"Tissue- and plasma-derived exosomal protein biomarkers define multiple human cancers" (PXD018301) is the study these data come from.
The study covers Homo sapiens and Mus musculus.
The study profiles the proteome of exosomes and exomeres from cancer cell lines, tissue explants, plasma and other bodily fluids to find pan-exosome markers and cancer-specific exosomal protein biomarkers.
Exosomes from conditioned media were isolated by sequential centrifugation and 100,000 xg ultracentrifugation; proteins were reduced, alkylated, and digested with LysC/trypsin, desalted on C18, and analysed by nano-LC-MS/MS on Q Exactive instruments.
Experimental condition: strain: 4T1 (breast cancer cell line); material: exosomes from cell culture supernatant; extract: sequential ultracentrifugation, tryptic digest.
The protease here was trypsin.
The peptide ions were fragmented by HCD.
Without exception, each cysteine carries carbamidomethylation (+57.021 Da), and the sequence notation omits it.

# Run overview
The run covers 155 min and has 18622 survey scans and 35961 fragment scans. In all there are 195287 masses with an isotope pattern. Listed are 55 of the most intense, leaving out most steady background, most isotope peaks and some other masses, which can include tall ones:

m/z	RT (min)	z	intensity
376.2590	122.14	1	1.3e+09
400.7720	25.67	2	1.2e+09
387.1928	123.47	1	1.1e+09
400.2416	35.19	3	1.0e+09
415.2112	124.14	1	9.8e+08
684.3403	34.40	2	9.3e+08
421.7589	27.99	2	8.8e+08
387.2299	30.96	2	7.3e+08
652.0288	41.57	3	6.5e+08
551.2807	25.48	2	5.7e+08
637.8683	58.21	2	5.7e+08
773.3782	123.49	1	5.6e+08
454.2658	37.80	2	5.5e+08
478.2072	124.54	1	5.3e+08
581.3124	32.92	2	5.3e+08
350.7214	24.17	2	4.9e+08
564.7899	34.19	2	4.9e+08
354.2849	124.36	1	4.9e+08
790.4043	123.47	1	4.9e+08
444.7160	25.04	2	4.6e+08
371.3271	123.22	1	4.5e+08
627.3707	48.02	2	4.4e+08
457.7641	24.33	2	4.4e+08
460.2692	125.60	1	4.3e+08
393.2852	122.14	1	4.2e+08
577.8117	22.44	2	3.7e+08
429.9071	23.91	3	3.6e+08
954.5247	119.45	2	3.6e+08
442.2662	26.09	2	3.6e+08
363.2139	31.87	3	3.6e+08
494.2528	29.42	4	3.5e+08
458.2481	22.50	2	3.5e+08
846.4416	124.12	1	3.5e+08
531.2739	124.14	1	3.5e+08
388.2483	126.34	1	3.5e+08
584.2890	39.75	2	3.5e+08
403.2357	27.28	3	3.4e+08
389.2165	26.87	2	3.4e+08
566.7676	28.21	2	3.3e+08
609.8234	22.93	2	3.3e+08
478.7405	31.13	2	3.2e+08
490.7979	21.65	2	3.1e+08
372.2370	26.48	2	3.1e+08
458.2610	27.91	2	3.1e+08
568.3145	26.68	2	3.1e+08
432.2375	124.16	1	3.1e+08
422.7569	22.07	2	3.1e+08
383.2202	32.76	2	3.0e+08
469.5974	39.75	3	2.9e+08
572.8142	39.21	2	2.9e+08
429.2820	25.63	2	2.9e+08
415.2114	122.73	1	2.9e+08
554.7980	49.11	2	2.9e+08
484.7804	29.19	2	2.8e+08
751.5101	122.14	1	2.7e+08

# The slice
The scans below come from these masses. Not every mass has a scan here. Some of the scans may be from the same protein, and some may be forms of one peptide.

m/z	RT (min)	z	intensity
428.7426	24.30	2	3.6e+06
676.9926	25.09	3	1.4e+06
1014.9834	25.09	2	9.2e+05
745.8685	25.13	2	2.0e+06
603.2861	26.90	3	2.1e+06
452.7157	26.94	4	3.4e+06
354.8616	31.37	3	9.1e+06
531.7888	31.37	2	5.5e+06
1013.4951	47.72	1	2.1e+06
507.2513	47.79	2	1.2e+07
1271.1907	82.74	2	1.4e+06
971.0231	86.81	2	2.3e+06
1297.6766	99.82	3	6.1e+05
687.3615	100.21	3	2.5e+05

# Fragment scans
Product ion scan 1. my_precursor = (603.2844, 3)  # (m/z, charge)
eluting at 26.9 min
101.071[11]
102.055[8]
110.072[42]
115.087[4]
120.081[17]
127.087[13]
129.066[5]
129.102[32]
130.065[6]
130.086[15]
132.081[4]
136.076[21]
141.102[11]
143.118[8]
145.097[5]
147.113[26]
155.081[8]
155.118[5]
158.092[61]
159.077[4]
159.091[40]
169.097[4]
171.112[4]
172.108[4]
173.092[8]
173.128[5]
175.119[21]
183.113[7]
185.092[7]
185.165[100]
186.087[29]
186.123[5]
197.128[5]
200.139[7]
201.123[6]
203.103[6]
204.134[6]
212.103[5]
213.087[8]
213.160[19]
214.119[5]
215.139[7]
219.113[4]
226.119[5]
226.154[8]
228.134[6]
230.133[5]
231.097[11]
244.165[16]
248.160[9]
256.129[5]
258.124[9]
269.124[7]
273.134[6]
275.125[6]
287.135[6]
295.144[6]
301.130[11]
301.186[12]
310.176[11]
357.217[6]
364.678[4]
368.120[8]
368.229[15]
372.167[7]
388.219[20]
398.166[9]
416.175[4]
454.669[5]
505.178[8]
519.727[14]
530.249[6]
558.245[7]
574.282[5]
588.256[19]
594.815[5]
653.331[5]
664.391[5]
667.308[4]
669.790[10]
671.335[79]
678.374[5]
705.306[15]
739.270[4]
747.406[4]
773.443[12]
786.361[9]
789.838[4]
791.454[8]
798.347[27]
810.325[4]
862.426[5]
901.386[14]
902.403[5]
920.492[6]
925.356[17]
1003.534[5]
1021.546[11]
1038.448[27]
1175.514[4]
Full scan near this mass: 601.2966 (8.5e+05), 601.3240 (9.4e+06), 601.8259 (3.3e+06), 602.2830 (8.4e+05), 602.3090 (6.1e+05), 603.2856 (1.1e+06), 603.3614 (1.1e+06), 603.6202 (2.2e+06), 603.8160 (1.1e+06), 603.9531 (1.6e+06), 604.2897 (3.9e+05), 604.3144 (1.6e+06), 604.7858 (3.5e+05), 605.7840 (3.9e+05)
Fragment annotation: [(147.113, "y1 +K"), (244.165, "y2 +P"), (301.186, "y3 +G"), (388.219, "y4 +S"), (574.282, "y6 +GE"), (671.335, "y7 +P"), (786.361, "y8 +D"), (901.386, "y9 +D"), (1038.448, "y10 +H"), (519.727, "y10++"), (1175.514, "y11 +H"), (588.256, "y11++"), (669.790, "y12++ +Y"), (705.306, "y13++ +A"), (798.347, "y14++ +W"), (213.160, "b2 +VI"), (129.102, "y1-H2O"), (130.086, "y1-NH3"), (226.154, "y2-H2O"), (653.331, "y7-H2O"), (789.838, "y14-NH3++"), (185.165, "a2"), (127.087, "internal PG-CO"), (155.081, "internal PG"), (185.092, "internal DP-CO"), (213.087, "internal DP"), (258.124, "internal WA"), (273.134, "internal YH-CO"), (275.125, "internal HH"), (301.130, "internal YH"), (368.120, "internal HDD"), (372.167, "internal AYH"), (505.178, "internal HHDD"), (558.245, "internal WAYH"), (102.055, "imm E"), (110.072, "imm H"), (136.076, "imm Y"), (159.091, "imm W")]
Leading candidate: VIWAYHHDDPGESGPK
Estimated confidence: 99%
Protein: DBH-like monooxygenase protein 1 (Moxd1, Q9CXI3)

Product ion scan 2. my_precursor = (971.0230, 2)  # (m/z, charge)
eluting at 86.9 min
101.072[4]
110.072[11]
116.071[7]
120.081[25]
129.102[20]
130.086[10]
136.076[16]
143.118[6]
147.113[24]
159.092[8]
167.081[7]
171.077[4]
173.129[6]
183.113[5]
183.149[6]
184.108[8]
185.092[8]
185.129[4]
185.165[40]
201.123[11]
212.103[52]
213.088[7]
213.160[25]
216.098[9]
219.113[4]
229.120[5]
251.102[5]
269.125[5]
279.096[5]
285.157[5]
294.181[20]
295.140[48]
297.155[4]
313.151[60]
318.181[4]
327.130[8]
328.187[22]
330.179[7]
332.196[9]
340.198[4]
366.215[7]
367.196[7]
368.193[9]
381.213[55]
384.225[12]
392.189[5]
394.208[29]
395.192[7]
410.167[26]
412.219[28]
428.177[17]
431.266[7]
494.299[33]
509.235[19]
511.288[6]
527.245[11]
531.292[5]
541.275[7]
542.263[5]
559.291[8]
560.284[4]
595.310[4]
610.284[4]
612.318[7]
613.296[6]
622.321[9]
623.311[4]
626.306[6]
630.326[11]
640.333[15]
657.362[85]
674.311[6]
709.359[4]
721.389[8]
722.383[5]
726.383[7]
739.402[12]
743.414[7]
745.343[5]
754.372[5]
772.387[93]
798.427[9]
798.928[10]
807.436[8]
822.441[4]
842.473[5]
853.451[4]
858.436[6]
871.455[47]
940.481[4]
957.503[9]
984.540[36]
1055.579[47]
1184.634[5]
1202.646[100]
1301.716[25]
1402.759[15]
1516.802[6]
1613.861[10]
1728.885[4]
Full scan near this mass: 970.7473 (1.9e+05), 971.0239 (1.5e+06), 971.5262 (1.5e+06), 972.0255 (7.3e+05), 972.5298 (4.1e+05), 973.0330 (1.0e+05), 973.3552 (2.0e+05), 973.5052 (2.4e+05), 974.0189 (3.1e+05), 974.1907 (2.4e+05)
Fragment annotation: nothing assigned
Leading candidate: unidentified

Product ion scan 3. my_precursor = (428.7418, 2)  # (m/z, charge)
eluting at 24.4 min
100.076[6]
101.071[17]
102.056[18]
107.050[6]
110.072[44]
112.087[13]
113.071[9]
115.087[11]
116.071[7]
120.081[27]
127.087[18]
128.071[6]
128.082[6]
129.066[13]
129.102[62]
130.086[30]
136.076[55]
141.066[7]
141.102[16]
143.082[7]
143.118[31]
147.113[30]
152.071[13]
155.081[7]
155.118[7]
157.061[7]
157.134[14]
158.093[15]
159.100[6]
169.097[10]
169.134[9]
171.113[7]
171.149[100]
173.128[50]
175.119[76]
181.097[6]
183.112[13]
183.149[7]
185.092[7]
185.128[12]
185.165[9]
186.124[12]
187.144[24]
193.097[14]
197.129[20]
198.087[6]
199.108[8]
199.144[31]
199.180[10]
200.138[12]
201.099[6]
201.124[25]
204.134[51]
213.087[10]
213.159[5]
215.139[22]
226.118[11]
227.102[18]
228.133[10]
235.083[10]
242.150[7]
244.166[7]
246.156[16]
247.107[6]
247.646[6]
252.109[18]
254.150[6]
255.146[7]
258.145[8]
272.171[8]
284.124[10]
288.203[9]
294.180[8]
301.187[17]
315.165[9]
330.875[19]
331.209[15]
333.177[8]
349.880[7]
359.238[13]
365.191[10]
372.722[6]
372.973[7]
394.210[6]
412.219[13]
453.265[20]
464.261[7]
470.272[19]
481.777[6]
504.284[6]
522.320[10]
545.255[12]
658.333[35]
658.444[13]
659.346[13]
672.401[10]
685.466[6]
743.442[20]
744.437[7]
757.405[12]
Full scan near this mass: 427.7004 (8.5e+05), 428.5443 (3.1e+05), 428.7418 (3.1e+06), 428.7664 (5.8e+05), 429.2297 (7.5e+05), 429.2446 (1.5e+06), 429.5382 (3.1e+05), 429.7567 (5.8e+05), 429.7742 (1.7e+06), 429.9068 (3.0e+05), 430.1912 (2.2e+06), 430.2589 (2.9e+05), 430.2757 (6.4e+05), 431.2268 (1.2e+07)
Fragment annotation: [(147.113, "y1 +K"), (204.134, "y2 +G"), (333.177, "y3 +E"), (545.255, "y5 +DP"), (757.405, "y7 +VL"), (199.144, "b2 +VV"), (129.102, "y1-H2O"), (130.086, "y1-NH3"), (186.124, "y2-H2O"), (315.165, "y3-H2O"), (412.219, "y4-H2O"), (171.149, "a2"), (284.124, "internal PEG"), (102.056, "imm E")]
Leading candidate: VVLDPEGK
Estimated confidence: 99%
Protein: DBH-like monooxygenase protein 1 (Moxd1, Q9CXI3)

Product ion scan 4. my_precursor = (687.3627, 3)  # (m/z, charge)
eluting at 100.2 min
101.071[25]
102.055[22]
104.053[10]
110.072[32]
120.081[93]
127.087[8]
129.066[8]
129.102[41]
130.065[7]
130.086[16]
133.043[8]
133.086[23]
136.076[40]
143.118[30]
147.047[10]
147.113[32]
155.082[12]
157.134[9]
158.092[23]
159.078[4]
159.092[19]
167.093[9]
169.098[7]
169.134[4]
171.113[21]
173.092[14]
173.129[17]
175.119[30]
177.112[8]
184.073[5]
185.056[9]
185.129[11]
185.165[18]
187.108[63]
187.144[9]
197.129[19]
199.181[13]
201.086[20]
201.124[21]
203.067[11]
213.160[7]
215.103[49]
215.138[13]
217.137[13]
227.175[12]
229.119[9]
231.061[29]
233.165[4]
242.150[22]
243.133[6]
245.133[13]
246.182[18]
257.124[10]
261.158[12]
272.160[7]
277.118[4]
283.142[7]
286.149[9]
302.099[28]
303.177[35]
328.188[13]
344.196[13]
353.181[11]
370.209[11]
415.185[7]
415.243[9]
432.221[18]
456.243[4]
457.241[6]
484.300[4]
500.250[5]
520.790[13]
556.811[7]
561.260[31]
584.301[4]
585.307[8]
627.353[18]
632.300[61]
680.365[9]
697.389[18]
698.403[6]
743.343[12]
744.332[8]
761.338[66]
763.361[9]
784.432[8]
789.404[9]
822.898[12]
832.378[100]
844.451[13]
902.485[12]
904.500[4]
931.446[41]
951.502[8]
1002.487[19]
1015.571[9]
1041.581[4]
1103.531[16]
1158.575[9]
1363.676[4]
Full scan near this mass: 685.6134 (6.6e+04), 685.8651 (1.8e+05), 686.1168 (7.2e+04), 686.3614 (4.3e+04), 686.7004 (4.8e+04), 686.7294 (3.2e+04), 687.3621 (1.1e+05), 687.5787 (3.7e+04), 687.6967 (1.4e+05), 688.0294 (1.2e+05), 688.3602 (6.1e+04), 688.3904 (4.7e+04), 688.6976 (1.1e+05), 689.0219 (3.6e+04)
Fragment annotation: [(175.119, "y1 +R"), (303.177, "y2 +Q"), (432.221, "y3 +E"), (561.260, "y4 +E"), (632.300, "y5 +A"), (761.338, "y6 +E"), (832.378, "y7 +A"), (931.446, "y8 +V"), (1002.487, "y9 +A"), (1103.531, "y10 +T"), (1363.676, "y12 +FL"), (215.103, "b2 +DV"), (328.188, "b3 +L"), (456.243, "b4 +Q"), (584.301, "b5 +Q"), (697.389, "b6 +L"), (844.451, "b7 +F"), (158.092, "y1-NH3"), (286.149, "y2-NH3"), (743.343, "y6-H2O"), (680.365, "b6-NH3"), (1041.581, "b9-NH3"), (187.108, "a2"), (143.118, "internal AV-CO"), (155.082, "internal TA-H2O"), (171.113, "internal AV"), (173.092, "internal TA"), (185.165, "internal VL-CO"), (187.144, "internal LT-CO"), (197.129, "internal LT-H2O"), (201.086, "internal AE"), (213.160, "internal VL"), (215.138, "internal LT"), (233.165, "internal LF-CO"), (242.150, "internal LQ"), (257.124, "internal QQ"), (261.158, "internal LF"), (272.160, "internal TAV"), (370.209, "internal LQQ"), (101.071, "imm Q"), (102.055, "imm E"), (120.081, "imm F")]
Leading candidate: DVLQQLFLTAVAEAEEQR
Estimated confidence: 99%
Protein: Zinc-regulated GTPase metalloprotein activator 1 (Zng1, Q8VEH6)

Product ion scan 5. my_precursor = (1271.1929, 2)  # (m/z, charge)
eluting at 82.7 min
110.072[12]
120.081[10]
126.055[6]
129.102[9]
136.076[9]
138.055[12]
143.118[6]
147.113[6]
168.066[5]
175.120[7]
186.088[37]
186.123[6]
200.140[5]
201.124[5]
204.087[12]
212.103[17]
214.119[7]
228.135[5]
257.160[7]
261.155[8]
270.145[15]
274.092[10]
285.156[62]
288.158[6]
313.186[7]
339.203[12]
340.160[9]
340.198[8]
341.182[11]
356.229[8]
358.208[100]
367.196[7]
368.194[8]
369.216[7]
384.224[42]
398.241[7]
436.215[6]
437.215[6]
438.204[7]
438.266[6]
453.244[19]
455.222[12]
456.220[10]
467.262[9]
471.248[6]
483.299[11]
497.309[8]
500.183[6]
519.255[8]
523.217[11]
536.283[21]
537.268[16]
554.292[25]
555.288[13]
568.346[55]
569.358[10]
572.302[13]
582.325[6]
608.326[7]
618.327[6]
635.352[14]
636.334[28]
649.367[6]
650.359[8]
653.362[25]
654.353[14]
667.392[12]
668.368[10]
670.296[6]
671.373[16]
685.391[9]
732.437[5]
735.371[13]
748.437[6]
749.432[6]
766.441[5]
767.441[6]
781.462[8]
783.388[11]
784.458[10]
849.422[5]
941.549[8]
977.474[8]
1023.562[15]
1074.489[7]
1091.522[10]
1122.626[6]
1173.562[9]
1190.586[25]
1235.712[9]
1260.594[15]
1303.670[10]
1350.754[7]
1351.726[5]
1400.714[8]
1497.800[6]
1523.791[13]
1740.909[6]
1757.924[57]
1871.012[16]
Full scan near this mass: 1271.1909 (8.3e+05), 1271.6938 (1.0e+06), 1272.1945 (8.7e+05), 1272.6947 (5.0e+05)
Fragment annotation: [(147.113, "y1 +K"), (261.155, "y2 +N"), (358.208, "y3 +P"), (568.346, "y5 +PI"), (781.462, "y7 +NV"), (1023.562, "y9 +NQ"), (1122.626, "y10 +V"), (1235.712, "y11 +L"), (1350.754, "y12 +D"), (1497.800, "y13 +F"), (1757.924, "y15 +PY"), (1871.012, "y16 +L"), (186.088, "b2 +AN"), (285.156, "b3 +V"), (384.224, "b4 +V"), (572.302, "b6 +ST"), (671.373, "b7 +V"), (784.458, "b8 +L"), (129.102, "y1-H2O"), (340.198, "y3-H2O"), (341.182, "y3-NH3"), (1740.909, "y15-NH3"), (367.196, "b4-NH3"), (453.244, "b5-H2O"), (554.292, "b6-H2O"), (653.362, "b7-H2O"), (654.353, "b7-NH3"), (766.441, "b8-H2O"), (257.160, "a3"), (356.229, "a4"), (186.123, "internal NV-CO"), (201.124, "internal TV"), (212.103, "internal PN"), (214.119, "internal NV"), (270.145, "internal VST-H2O"), (288.158, "internal VST"), (313.186, "internal NVV"), (456.220, "internal VNQN"), (523.217, "internal PYFD"), (735.371, "internal PYFDLV"), (120.081, "imm F"), (136.076, "imm Y")]
Leading candidate: ANVVSTVLPYFDLVNQNVPIPNK
Estimated confidence: 99%
Protein: DBH-like monooxygenase protein 1 (Moxd1, Q9CXI3)

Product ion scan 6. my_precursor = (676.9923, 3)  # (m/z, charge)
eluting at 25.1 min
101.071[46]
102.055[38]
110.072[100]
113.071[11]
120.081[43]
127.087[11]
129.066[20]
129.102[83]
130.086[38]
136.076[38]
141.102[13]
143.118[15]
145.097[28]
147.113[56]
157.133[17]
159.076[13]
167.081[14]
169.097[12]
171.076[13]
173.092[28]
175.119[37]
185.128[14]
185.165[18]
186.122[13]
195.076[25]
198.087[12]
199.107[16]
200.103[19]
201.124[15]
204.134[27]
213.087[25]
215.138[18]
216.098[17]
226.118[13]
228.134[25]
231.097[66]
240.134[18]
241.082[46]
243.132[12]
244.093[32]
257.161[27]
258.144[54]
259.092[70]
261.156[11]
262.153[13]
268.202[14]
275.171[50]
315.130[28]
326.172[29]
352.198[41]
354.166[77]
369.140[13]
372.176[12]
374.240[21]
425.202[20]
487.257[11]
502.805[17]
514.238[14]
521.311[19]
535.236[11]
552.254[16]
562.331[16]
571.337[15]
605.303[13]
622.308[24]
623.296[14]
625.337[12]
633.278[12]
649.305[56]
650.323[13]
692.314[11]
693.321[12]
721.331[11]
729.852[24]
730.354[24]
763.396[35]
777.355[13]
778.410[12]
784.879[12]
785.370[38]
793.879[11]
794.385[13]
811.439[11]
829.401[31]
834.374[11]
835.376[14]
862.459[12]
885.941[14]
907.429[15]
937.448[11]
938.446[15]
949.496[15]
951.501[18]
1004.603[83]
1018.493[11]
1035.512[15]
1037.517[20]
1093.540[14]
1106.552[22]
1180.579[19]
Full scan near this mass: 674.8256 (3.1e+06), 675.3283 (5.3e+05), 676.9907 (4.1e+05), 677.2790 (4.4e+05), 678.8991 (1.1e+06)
Fragment annotation: [(147.113, "y1 +K"), (275.171, "y2 +Q"), (374.240, "y3 +V"), (521.311, "y4 +F"), (261.156, "y4++"), (778.410, "y6 +QE"), (1035.512, "y8 +QE"), (1106.552, "y9 +A"), (622.308, "y10++ +H"), (729.852, "y12++ +SQ"), (793.879, "y13++ +Q"), (829.401, "y14++ +A"), (885.941, "y15++ +L"), (259.092, "b2 +EE"), (372.176, "b3 +L"), (129.102, "y1-H2O"), (130.086, "y1-NH3"), (257.161, "y2-H2O"), (258.144, "y2-NH3"), (1018.493, "y8-NH3"), (784.879, "y13-H2O++"), (785.370, "y13-NH3++"), (241.082, "b2-H2O"), (354.166, "b3-H2O"), (425.202, "b4-H2O"), (102.055, "a1"), (231.097, "a2"), (101.071, "imm Q"), (110.072, "imm H"), (120.081, "imm F"), (730.354, "y12++ M+1"), (794.385, "y13++ M+1")]
Leading candidate: EELAQSQHAQEQEFVQK
Estimated confidence: 99%
Protein: STE20-like serine/threonine-protein kinase (Slk, O54988)
Looks chimeric with: TASGSSVTSLEGTR, charge 2, m/z 676.84; its peaks: b2 173.092, y1 175.119, y7 763.396, y8 862.459, y9 949.496, y12 1180.579

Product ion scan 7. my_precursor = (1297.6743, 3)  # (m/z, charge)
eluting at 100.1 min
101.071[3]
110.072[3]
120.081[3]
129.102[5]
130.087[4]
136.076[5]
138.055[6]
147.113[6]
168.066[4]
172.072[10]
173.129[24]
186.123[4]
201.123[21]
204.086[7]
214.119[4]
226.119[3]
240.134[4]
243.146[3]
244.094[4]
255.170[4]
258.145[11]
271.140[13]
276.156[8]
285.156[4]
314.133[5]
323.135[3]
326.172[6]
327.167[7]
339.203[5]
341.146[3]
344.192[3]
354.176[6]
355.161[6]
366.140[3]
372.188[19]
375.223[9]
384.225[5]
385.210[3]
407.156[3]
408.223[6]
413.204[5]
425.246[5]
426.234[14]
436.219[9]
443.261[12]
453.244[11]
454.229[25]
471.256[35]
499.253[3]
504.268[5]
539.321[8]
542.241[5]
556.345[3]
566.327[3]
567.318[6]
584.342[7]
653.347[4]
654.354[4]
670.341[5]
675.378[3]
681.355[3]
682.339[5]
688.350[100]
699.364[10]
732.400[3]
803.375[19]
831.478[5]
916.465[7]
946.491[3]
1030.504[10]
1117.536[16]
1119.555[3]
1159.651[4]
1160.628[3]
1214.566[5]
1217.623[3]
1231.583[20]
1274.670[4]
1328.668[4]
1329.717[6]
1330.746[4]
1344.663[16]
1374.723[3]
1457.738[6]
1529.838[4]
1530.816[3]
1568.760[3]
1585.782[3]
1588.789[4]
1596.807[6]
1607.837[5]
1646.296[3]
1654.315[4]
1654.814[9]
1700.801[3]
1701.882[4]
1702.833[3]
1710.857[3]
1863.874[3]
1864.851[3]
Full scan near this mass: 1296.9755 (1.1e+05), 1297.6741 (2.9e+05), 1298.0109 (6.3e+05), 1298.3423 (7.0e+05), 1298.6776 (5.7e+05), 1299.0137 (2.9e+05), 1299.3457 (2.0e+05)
Fragment annotation: [(147.113, "y1 +K"), (276.156, "y2 +E"), (375.223, "y3 +V"), (504.268, "y4 +E"), (688.350, "y6 +PS"), (803.375, "y7 +D"), (916.465, "y8 +L"), (1030.504, "y9 +N"), (1117.536, "y10 +S"), (1231.583, "y11 +N"), (1344.663, "y12 +L"), (1457.738, "y13 +L"), (1585.782, "y14 +Q"), (1700.801, "y15 +D"), (1863.874, "y16 +Y"), (1596.807, "y29++"), (1654.315, "y30++ +D"), (1710.857, "y31++ +I"), (201.123, "b2 +SL"), (258.145, "b3 +G"), (372.188, "b4 +N"), (471.256, "b5 +V"), (584.342, "b6 +I"), (699.364, "b7 +D"), (1529.838, "b15"), (1217.623, "b23++"), (129.102, "y1-H2O"), (130.087, "y1-NH3"), (670.341, "y6-H2O"), (1214.566, "y11-NH3"), (1568.760, "y14-NH3"), (1701.882, "y31-H2O++"), (240.134, "b3-H2O"), (354.176, "b4-H2O"), (355.161, "b4-NH3"), (453.244, "b5-H2O"), (454.229, "b5-NH3"), (566.327, "b6-H2O"), (567.318, "b6-NH3"), (681.355, "b7-H2O"), (682.339, "b7-NH3"), (173.129, "a2"), (344.192, "a4"), (443.261, "a5"), (556.345, "a6"), (172.072, "internal GN"), (186.123, "internal NV-CO"), (214.119, "internal NV"), (244.094, "internal DQ"), (271.140, "internal GNV"), (285.156, "internal LGN"), (314.133, "internal PSE"), (326.172, "internal IDP"), (384.225, "internal LGNV"), (407.156, "internal YDQ"), (413.204, "internal LDPS"), (675.378, "internal PLDVIH"), (101.071, "imm Q"), (110.072, "imm H"), (136.076, "imm Y"), (1654.814, "y30++ M+1")]
Leading candidate: SLGNVIDPLDVIHGVSLQGLYDQLLNSNLDPSEVEK
Estimated confidence: 99%
Protein: Valine--tRNA ligase (Vars1, Q9Z1Q9)

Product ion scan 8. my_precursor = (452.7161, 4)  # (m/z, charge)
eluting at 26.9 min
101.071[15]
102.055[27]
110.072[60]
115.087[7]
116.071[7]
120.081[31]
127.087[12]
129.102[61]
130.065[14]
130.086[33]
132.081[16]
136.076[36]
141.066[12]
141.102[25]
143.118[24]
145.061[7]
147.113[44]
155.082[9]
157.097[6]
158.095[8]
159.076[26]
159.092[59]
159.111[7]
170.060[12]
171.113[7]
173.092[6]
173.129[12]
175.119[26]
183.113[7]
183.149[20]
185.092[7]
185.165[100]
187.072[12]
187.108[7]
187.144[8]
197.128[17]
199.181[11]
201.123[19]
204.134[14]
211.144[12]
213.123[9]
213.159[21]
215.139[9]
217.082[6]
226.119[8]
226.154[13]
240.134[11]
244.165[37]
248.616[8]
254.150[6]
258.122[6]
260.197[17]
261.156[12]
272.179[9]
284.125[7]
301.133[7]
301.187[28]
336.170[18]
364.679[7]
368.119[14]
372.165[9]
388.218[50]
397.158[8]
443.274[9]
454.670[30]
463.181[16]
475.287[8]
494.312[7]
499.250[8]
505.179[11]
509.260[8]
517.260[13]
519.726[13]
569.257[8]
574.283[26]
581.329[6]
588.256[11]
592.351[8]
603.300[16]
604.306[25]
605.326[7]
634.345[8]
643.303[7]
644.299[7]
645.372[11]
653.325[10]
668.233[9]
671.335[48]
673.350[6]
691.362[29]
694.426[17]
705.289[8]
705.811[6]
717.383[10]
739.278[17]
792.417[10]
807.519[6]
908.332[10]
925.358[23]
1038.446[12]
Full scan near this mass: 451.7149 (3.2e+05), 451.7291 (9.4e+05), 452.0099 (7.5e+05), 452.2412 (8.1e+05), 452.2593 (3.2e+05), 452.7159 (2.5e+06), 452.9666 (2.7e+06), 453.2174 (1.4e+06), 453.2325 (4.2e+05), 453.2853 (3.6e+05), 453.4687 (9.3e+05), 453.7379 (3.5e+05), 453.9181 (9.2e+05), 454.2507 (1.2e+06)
The same neutral mass as scan 1, at another charge and at about the same time. The peaks in common include scan 1's y2, y3, y4, y6, y7, y10, y10++ and y11++.
Fragment annotation: [(147.113, "y1 +K"), (244.165, "y2 +P"), (301.187, "y3 +G"), (388.218, "y4 +S"), (517.260, "y5 +E"), (574.283, "y6 +G"), (671.335, "y7 +P"), (336.170, "y7++"), (1038.446, "y10 +HDD"), (519.726, "y10++"), (588.256, "y11++ +H"), (213.159, "b2 +VI"), (569.257, "b9++"), (129.102, "y1-H2O"), (130.086, "y1-NH3"), (226.154, "y2-H2O"), (499.250, "y5-H2O"), (653.325, "y7-H2O"), (185.165, "a2"), (284.125, "internal PGE"), (368.119, "internal HDD"), (372.165, "internal AYH"), (505.179, "internal HHDD"), (102.055, "imm E"), (110.072, "imm H"), (136.076, "imm Y"), (159.092, "imm W")]
Leading candidate: VIWAYHHDDPGESGPK
Estimated confidence: 99%
Protein: DBH-like monooxygenase protein 1 (Moxd1, Q9CXI3)

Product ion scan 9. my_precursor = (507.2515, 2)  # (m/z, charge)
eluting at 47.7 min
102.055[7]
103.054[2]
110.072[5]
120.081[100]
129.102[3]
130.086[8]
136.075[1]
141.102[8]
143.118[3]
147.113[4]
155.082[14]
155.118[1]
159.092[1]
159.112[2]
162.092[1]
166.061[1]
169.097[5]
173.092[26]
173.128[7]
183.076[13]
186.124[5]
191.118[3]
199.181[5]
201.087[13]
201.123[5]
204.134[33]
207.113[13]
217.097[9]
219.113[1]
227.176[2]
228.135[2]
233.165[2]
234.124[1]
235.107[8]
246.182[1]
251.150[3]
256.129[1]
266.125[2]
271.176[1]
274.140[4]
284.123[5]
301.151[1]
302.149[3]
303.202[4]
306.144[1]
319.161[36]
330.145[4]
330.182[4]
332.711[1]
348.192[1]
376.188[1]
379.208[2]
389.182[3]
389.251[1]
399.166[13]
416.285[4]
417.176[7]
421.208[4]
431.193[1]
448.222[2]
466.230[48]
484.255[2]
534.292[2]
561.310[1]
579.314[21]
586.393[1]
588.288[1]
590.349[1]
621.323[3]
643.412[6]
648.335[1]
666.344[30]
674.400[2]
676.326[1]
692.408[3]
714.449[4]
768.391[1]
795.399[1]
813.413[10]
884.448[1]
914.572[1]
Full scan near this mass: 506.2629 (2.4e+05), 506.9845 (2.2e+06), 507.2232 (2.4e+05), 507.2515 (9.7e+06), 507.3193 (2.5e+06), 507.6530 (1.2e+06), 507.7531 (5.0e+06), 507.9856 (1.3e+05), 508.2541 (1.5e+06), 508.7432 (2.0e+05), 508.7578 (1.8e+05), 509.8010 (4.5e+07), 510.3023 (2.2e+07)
Fragment annotation: [(147.113, "y1 +K"), (666.344, "y5"), (813.413, "y6 +F"), (884.448, "y7 +A"), (201.087, "b2 +EA"), (129.102, "y1-H2O"), (130.086, "y1-NH3"), (648.335, "y5-H2O"), (795.399, "y6-H2O"), (183.076, "b2-H2O"), (330.145, "b3-H2O"), (102.055, "a1"), (173.092, "a2"), (120.081, "imm F"), (136.075, "imm Y")]
Leading candidate: EAFQIYDK
Estimated confidence: 95%
Protein: EF-hand domain-containing protein 1 (EFHC1, Q5JVL4, Homo sapiens)

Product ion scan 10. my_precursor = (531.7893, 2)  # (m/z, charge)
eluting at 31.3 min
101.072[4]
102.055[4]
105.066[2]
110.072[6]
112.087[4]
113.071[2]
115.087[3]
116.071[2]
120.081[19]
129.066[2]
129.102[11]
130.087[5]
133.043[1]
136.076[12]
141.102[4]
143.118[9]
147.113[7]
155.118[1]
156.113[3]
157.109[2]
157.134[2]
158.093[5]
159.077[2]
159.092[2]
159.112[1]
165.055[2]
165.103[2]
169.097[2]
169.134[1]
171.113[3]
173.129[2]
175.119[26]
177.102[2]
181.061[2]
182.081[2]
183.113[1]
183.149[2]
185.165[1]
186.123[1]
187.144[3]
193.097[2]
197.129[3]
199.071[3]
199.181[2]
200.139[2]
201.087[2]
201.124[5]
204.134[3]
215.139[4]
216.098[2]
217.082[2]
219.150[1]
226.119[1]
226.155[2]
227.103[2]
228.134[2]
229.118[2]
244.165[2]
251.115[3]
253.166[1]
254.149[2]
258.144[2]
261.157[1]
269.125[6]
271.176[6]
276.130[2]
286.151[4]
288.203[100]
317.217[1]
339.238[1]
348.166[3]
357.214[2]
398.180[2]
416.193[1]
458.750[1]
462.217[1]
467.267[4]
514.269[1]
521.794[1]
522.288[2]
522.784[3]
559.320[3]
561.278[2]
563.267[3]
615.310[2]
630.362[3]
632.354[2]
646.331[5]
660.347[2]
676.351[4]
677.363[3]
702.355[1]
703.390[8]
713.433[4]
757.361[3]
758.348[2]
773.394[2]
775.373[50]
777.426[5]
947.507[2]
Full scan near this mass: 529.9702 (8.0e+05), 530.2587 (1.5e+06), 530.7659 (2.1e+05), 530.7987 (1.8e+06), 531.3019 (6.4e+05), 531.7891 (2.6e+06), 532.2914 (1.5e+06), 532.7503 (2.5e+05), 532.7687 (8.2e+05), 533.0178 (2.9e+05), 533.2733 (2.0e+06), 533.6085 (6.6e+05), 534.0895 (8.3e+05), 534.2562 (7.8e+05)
Fragment annotation: [(175.119, "y1 +R"), (288.203, "y2 +I"), (559.320, "y5 +GVD"), (630.362, "y6 +A"), (777.426, "y7 +F"), (467.267, "y8++ +R"), (286.151, "b2 +ER"), (561.278, "b5 +FAG"), (660.347, "b6 +V"), (775.373, "b7 +D"), (157.109, "y1-H2O"), (158.093, "y1-NH3"), (271.176, "y2-NH3"), (458.750, "y8-NH3++"), (269.125, "b2-NH3"), (416.193, "b3-NH3"), (757.361, "b7-H2O"), (758.348, "b7-NH3"), (102.055, "a1"), (632.354, "a6"), (522.784, "p-H2O++"), (101.072, "internal AG-CO"), (129.066, "internal AG"), (201.124, "internal DI-CO"), (228.134, "internal AGV"), (229.118, "internal DI"), (112.087, "imm R-NH3"), (120.081, "imm F")]
Leading candidate: ERFAGVDIR
Estimated confidence: 99%
Protein: Small ribosomal subunit protein uS9 (Rps16, P14131)

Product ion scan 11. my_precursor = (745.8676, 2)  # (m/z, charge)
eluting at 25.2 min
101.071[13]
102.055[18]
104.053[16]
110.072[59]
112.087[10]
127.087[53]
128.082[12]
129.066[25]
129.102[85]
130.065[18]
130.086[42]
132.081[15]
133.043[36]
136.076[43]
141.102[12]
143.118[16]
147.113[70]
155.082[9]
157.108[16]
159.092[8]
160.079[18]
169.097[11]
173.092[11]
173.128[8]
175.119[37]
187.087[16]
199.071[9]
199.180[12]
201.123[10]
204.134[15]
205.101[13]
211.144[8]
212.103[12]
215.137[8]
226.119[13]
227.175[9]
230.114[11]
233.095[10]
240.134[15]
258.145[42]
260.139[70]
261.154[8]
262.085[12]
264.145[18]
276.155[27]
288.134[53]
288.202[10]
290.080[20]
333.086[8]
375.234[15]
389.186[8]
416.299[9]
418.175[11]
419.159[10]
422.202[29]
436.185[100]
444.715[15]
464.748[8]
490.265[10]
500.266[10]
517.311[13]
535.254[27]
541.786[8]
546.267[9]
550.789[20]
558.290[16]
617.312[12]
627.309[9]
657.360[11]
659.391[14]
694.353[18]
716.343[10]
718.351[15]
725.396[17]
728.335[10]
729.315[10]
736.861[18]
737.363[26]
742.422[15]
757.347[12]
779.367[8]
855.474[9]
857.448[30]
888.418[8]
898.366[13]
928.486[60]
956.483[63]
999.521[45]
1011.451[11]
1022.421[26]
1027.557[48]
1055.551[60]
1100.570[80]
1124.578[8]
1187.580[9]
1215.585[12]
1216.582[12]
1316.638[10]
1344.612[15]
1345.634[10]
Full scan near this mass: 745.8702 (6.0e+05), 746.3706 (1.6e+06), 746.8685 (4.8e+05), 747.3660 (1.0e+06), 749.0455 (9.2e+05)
Fragment annotation: [(147.113, "y1 +K"), (276.155, "y2 +E"), (436.185, "y3 +C"), (535.254, "y4 +V"), (546.267, "b4"), (422.202, "b7++ +AEP"), (956.483, "b8 +L"), (1055.551, "b9 +V"), (1215.585, "b10 +C"), (129.102, "y1-H2O"), (130.086, "y1-NH3"), (258.145, "y2-H2O"), (418.175, "y3-H2O"), (419.159, "y3-NH3"), (728.335, "b6-H2O"), (729.315, "b6-NH3"), (928.486, "a8"), (1027.557, "a9"), (1187.580, "a10"), (736.861, "p-H2O++"), (102.055, "imm E"), (112.087, "imm R-NH3"), (133.043, "imm C(cam)"), (136.076, "imm Y"), (737.363, "p-H2O++ M+1"), (1216.582, "b10 M+1")]
Leading candidate: RPYEAEPLVCEK
Estimated confidence: 99%
Protein: DBH-like monooxygenase protein 1 (Moxd1, Q9CXI3)

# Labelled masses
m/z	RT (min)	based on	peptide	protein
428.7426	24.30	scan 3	VVLDPEGK	Moxd1
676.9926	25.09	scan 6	EELAQSQHAQEQEFVQK	Slk
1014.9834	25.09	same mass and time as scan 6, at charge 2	EELAQSQHAQEQEFVQK	Slk
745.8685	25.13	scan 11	RPYEAEPLVCEK	Moxd1
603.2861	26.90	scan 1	VIWAYHHDDPGESGPK	Moxd1
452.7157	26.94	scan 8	VIWAYHHDDPGESGPK	Moxd1
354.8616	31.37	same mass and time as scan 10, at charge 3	ERFAGVDIR	Rps16
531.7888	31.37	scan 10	ERFAGVDIR	Rps16
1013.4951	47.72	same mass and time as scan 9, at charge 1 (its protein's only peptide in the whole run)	EAFQIYDK	EFHC1 (rests on one peptide)
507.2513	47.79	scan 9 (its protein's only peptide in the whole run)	EAFQIYDK	EFHC1 (rests on one peptide)
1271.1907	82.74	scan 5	ANVVSTVLPYFDLVNQNVPIPNK	Moxd1
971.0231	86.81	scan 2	unknown	-
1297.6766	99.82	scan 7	SLGNVIDPLDVIHGVSLQGLYDQLLNSNLDPSEVEK	Vars1
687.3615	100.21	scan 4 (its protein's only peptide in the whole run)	DVLQQLFLTAVAEAEEQR	Zng1 (rests on one peptide)

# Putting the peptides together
- Scans 1, 3, 5, 8 and 11: 4 peptides of DBH-like monooxygenase protein 1 (Moxd1, Q9CXI3). These scans cover residues 29-36, 143-158, 177-199 and 572-583 of its 613 residues.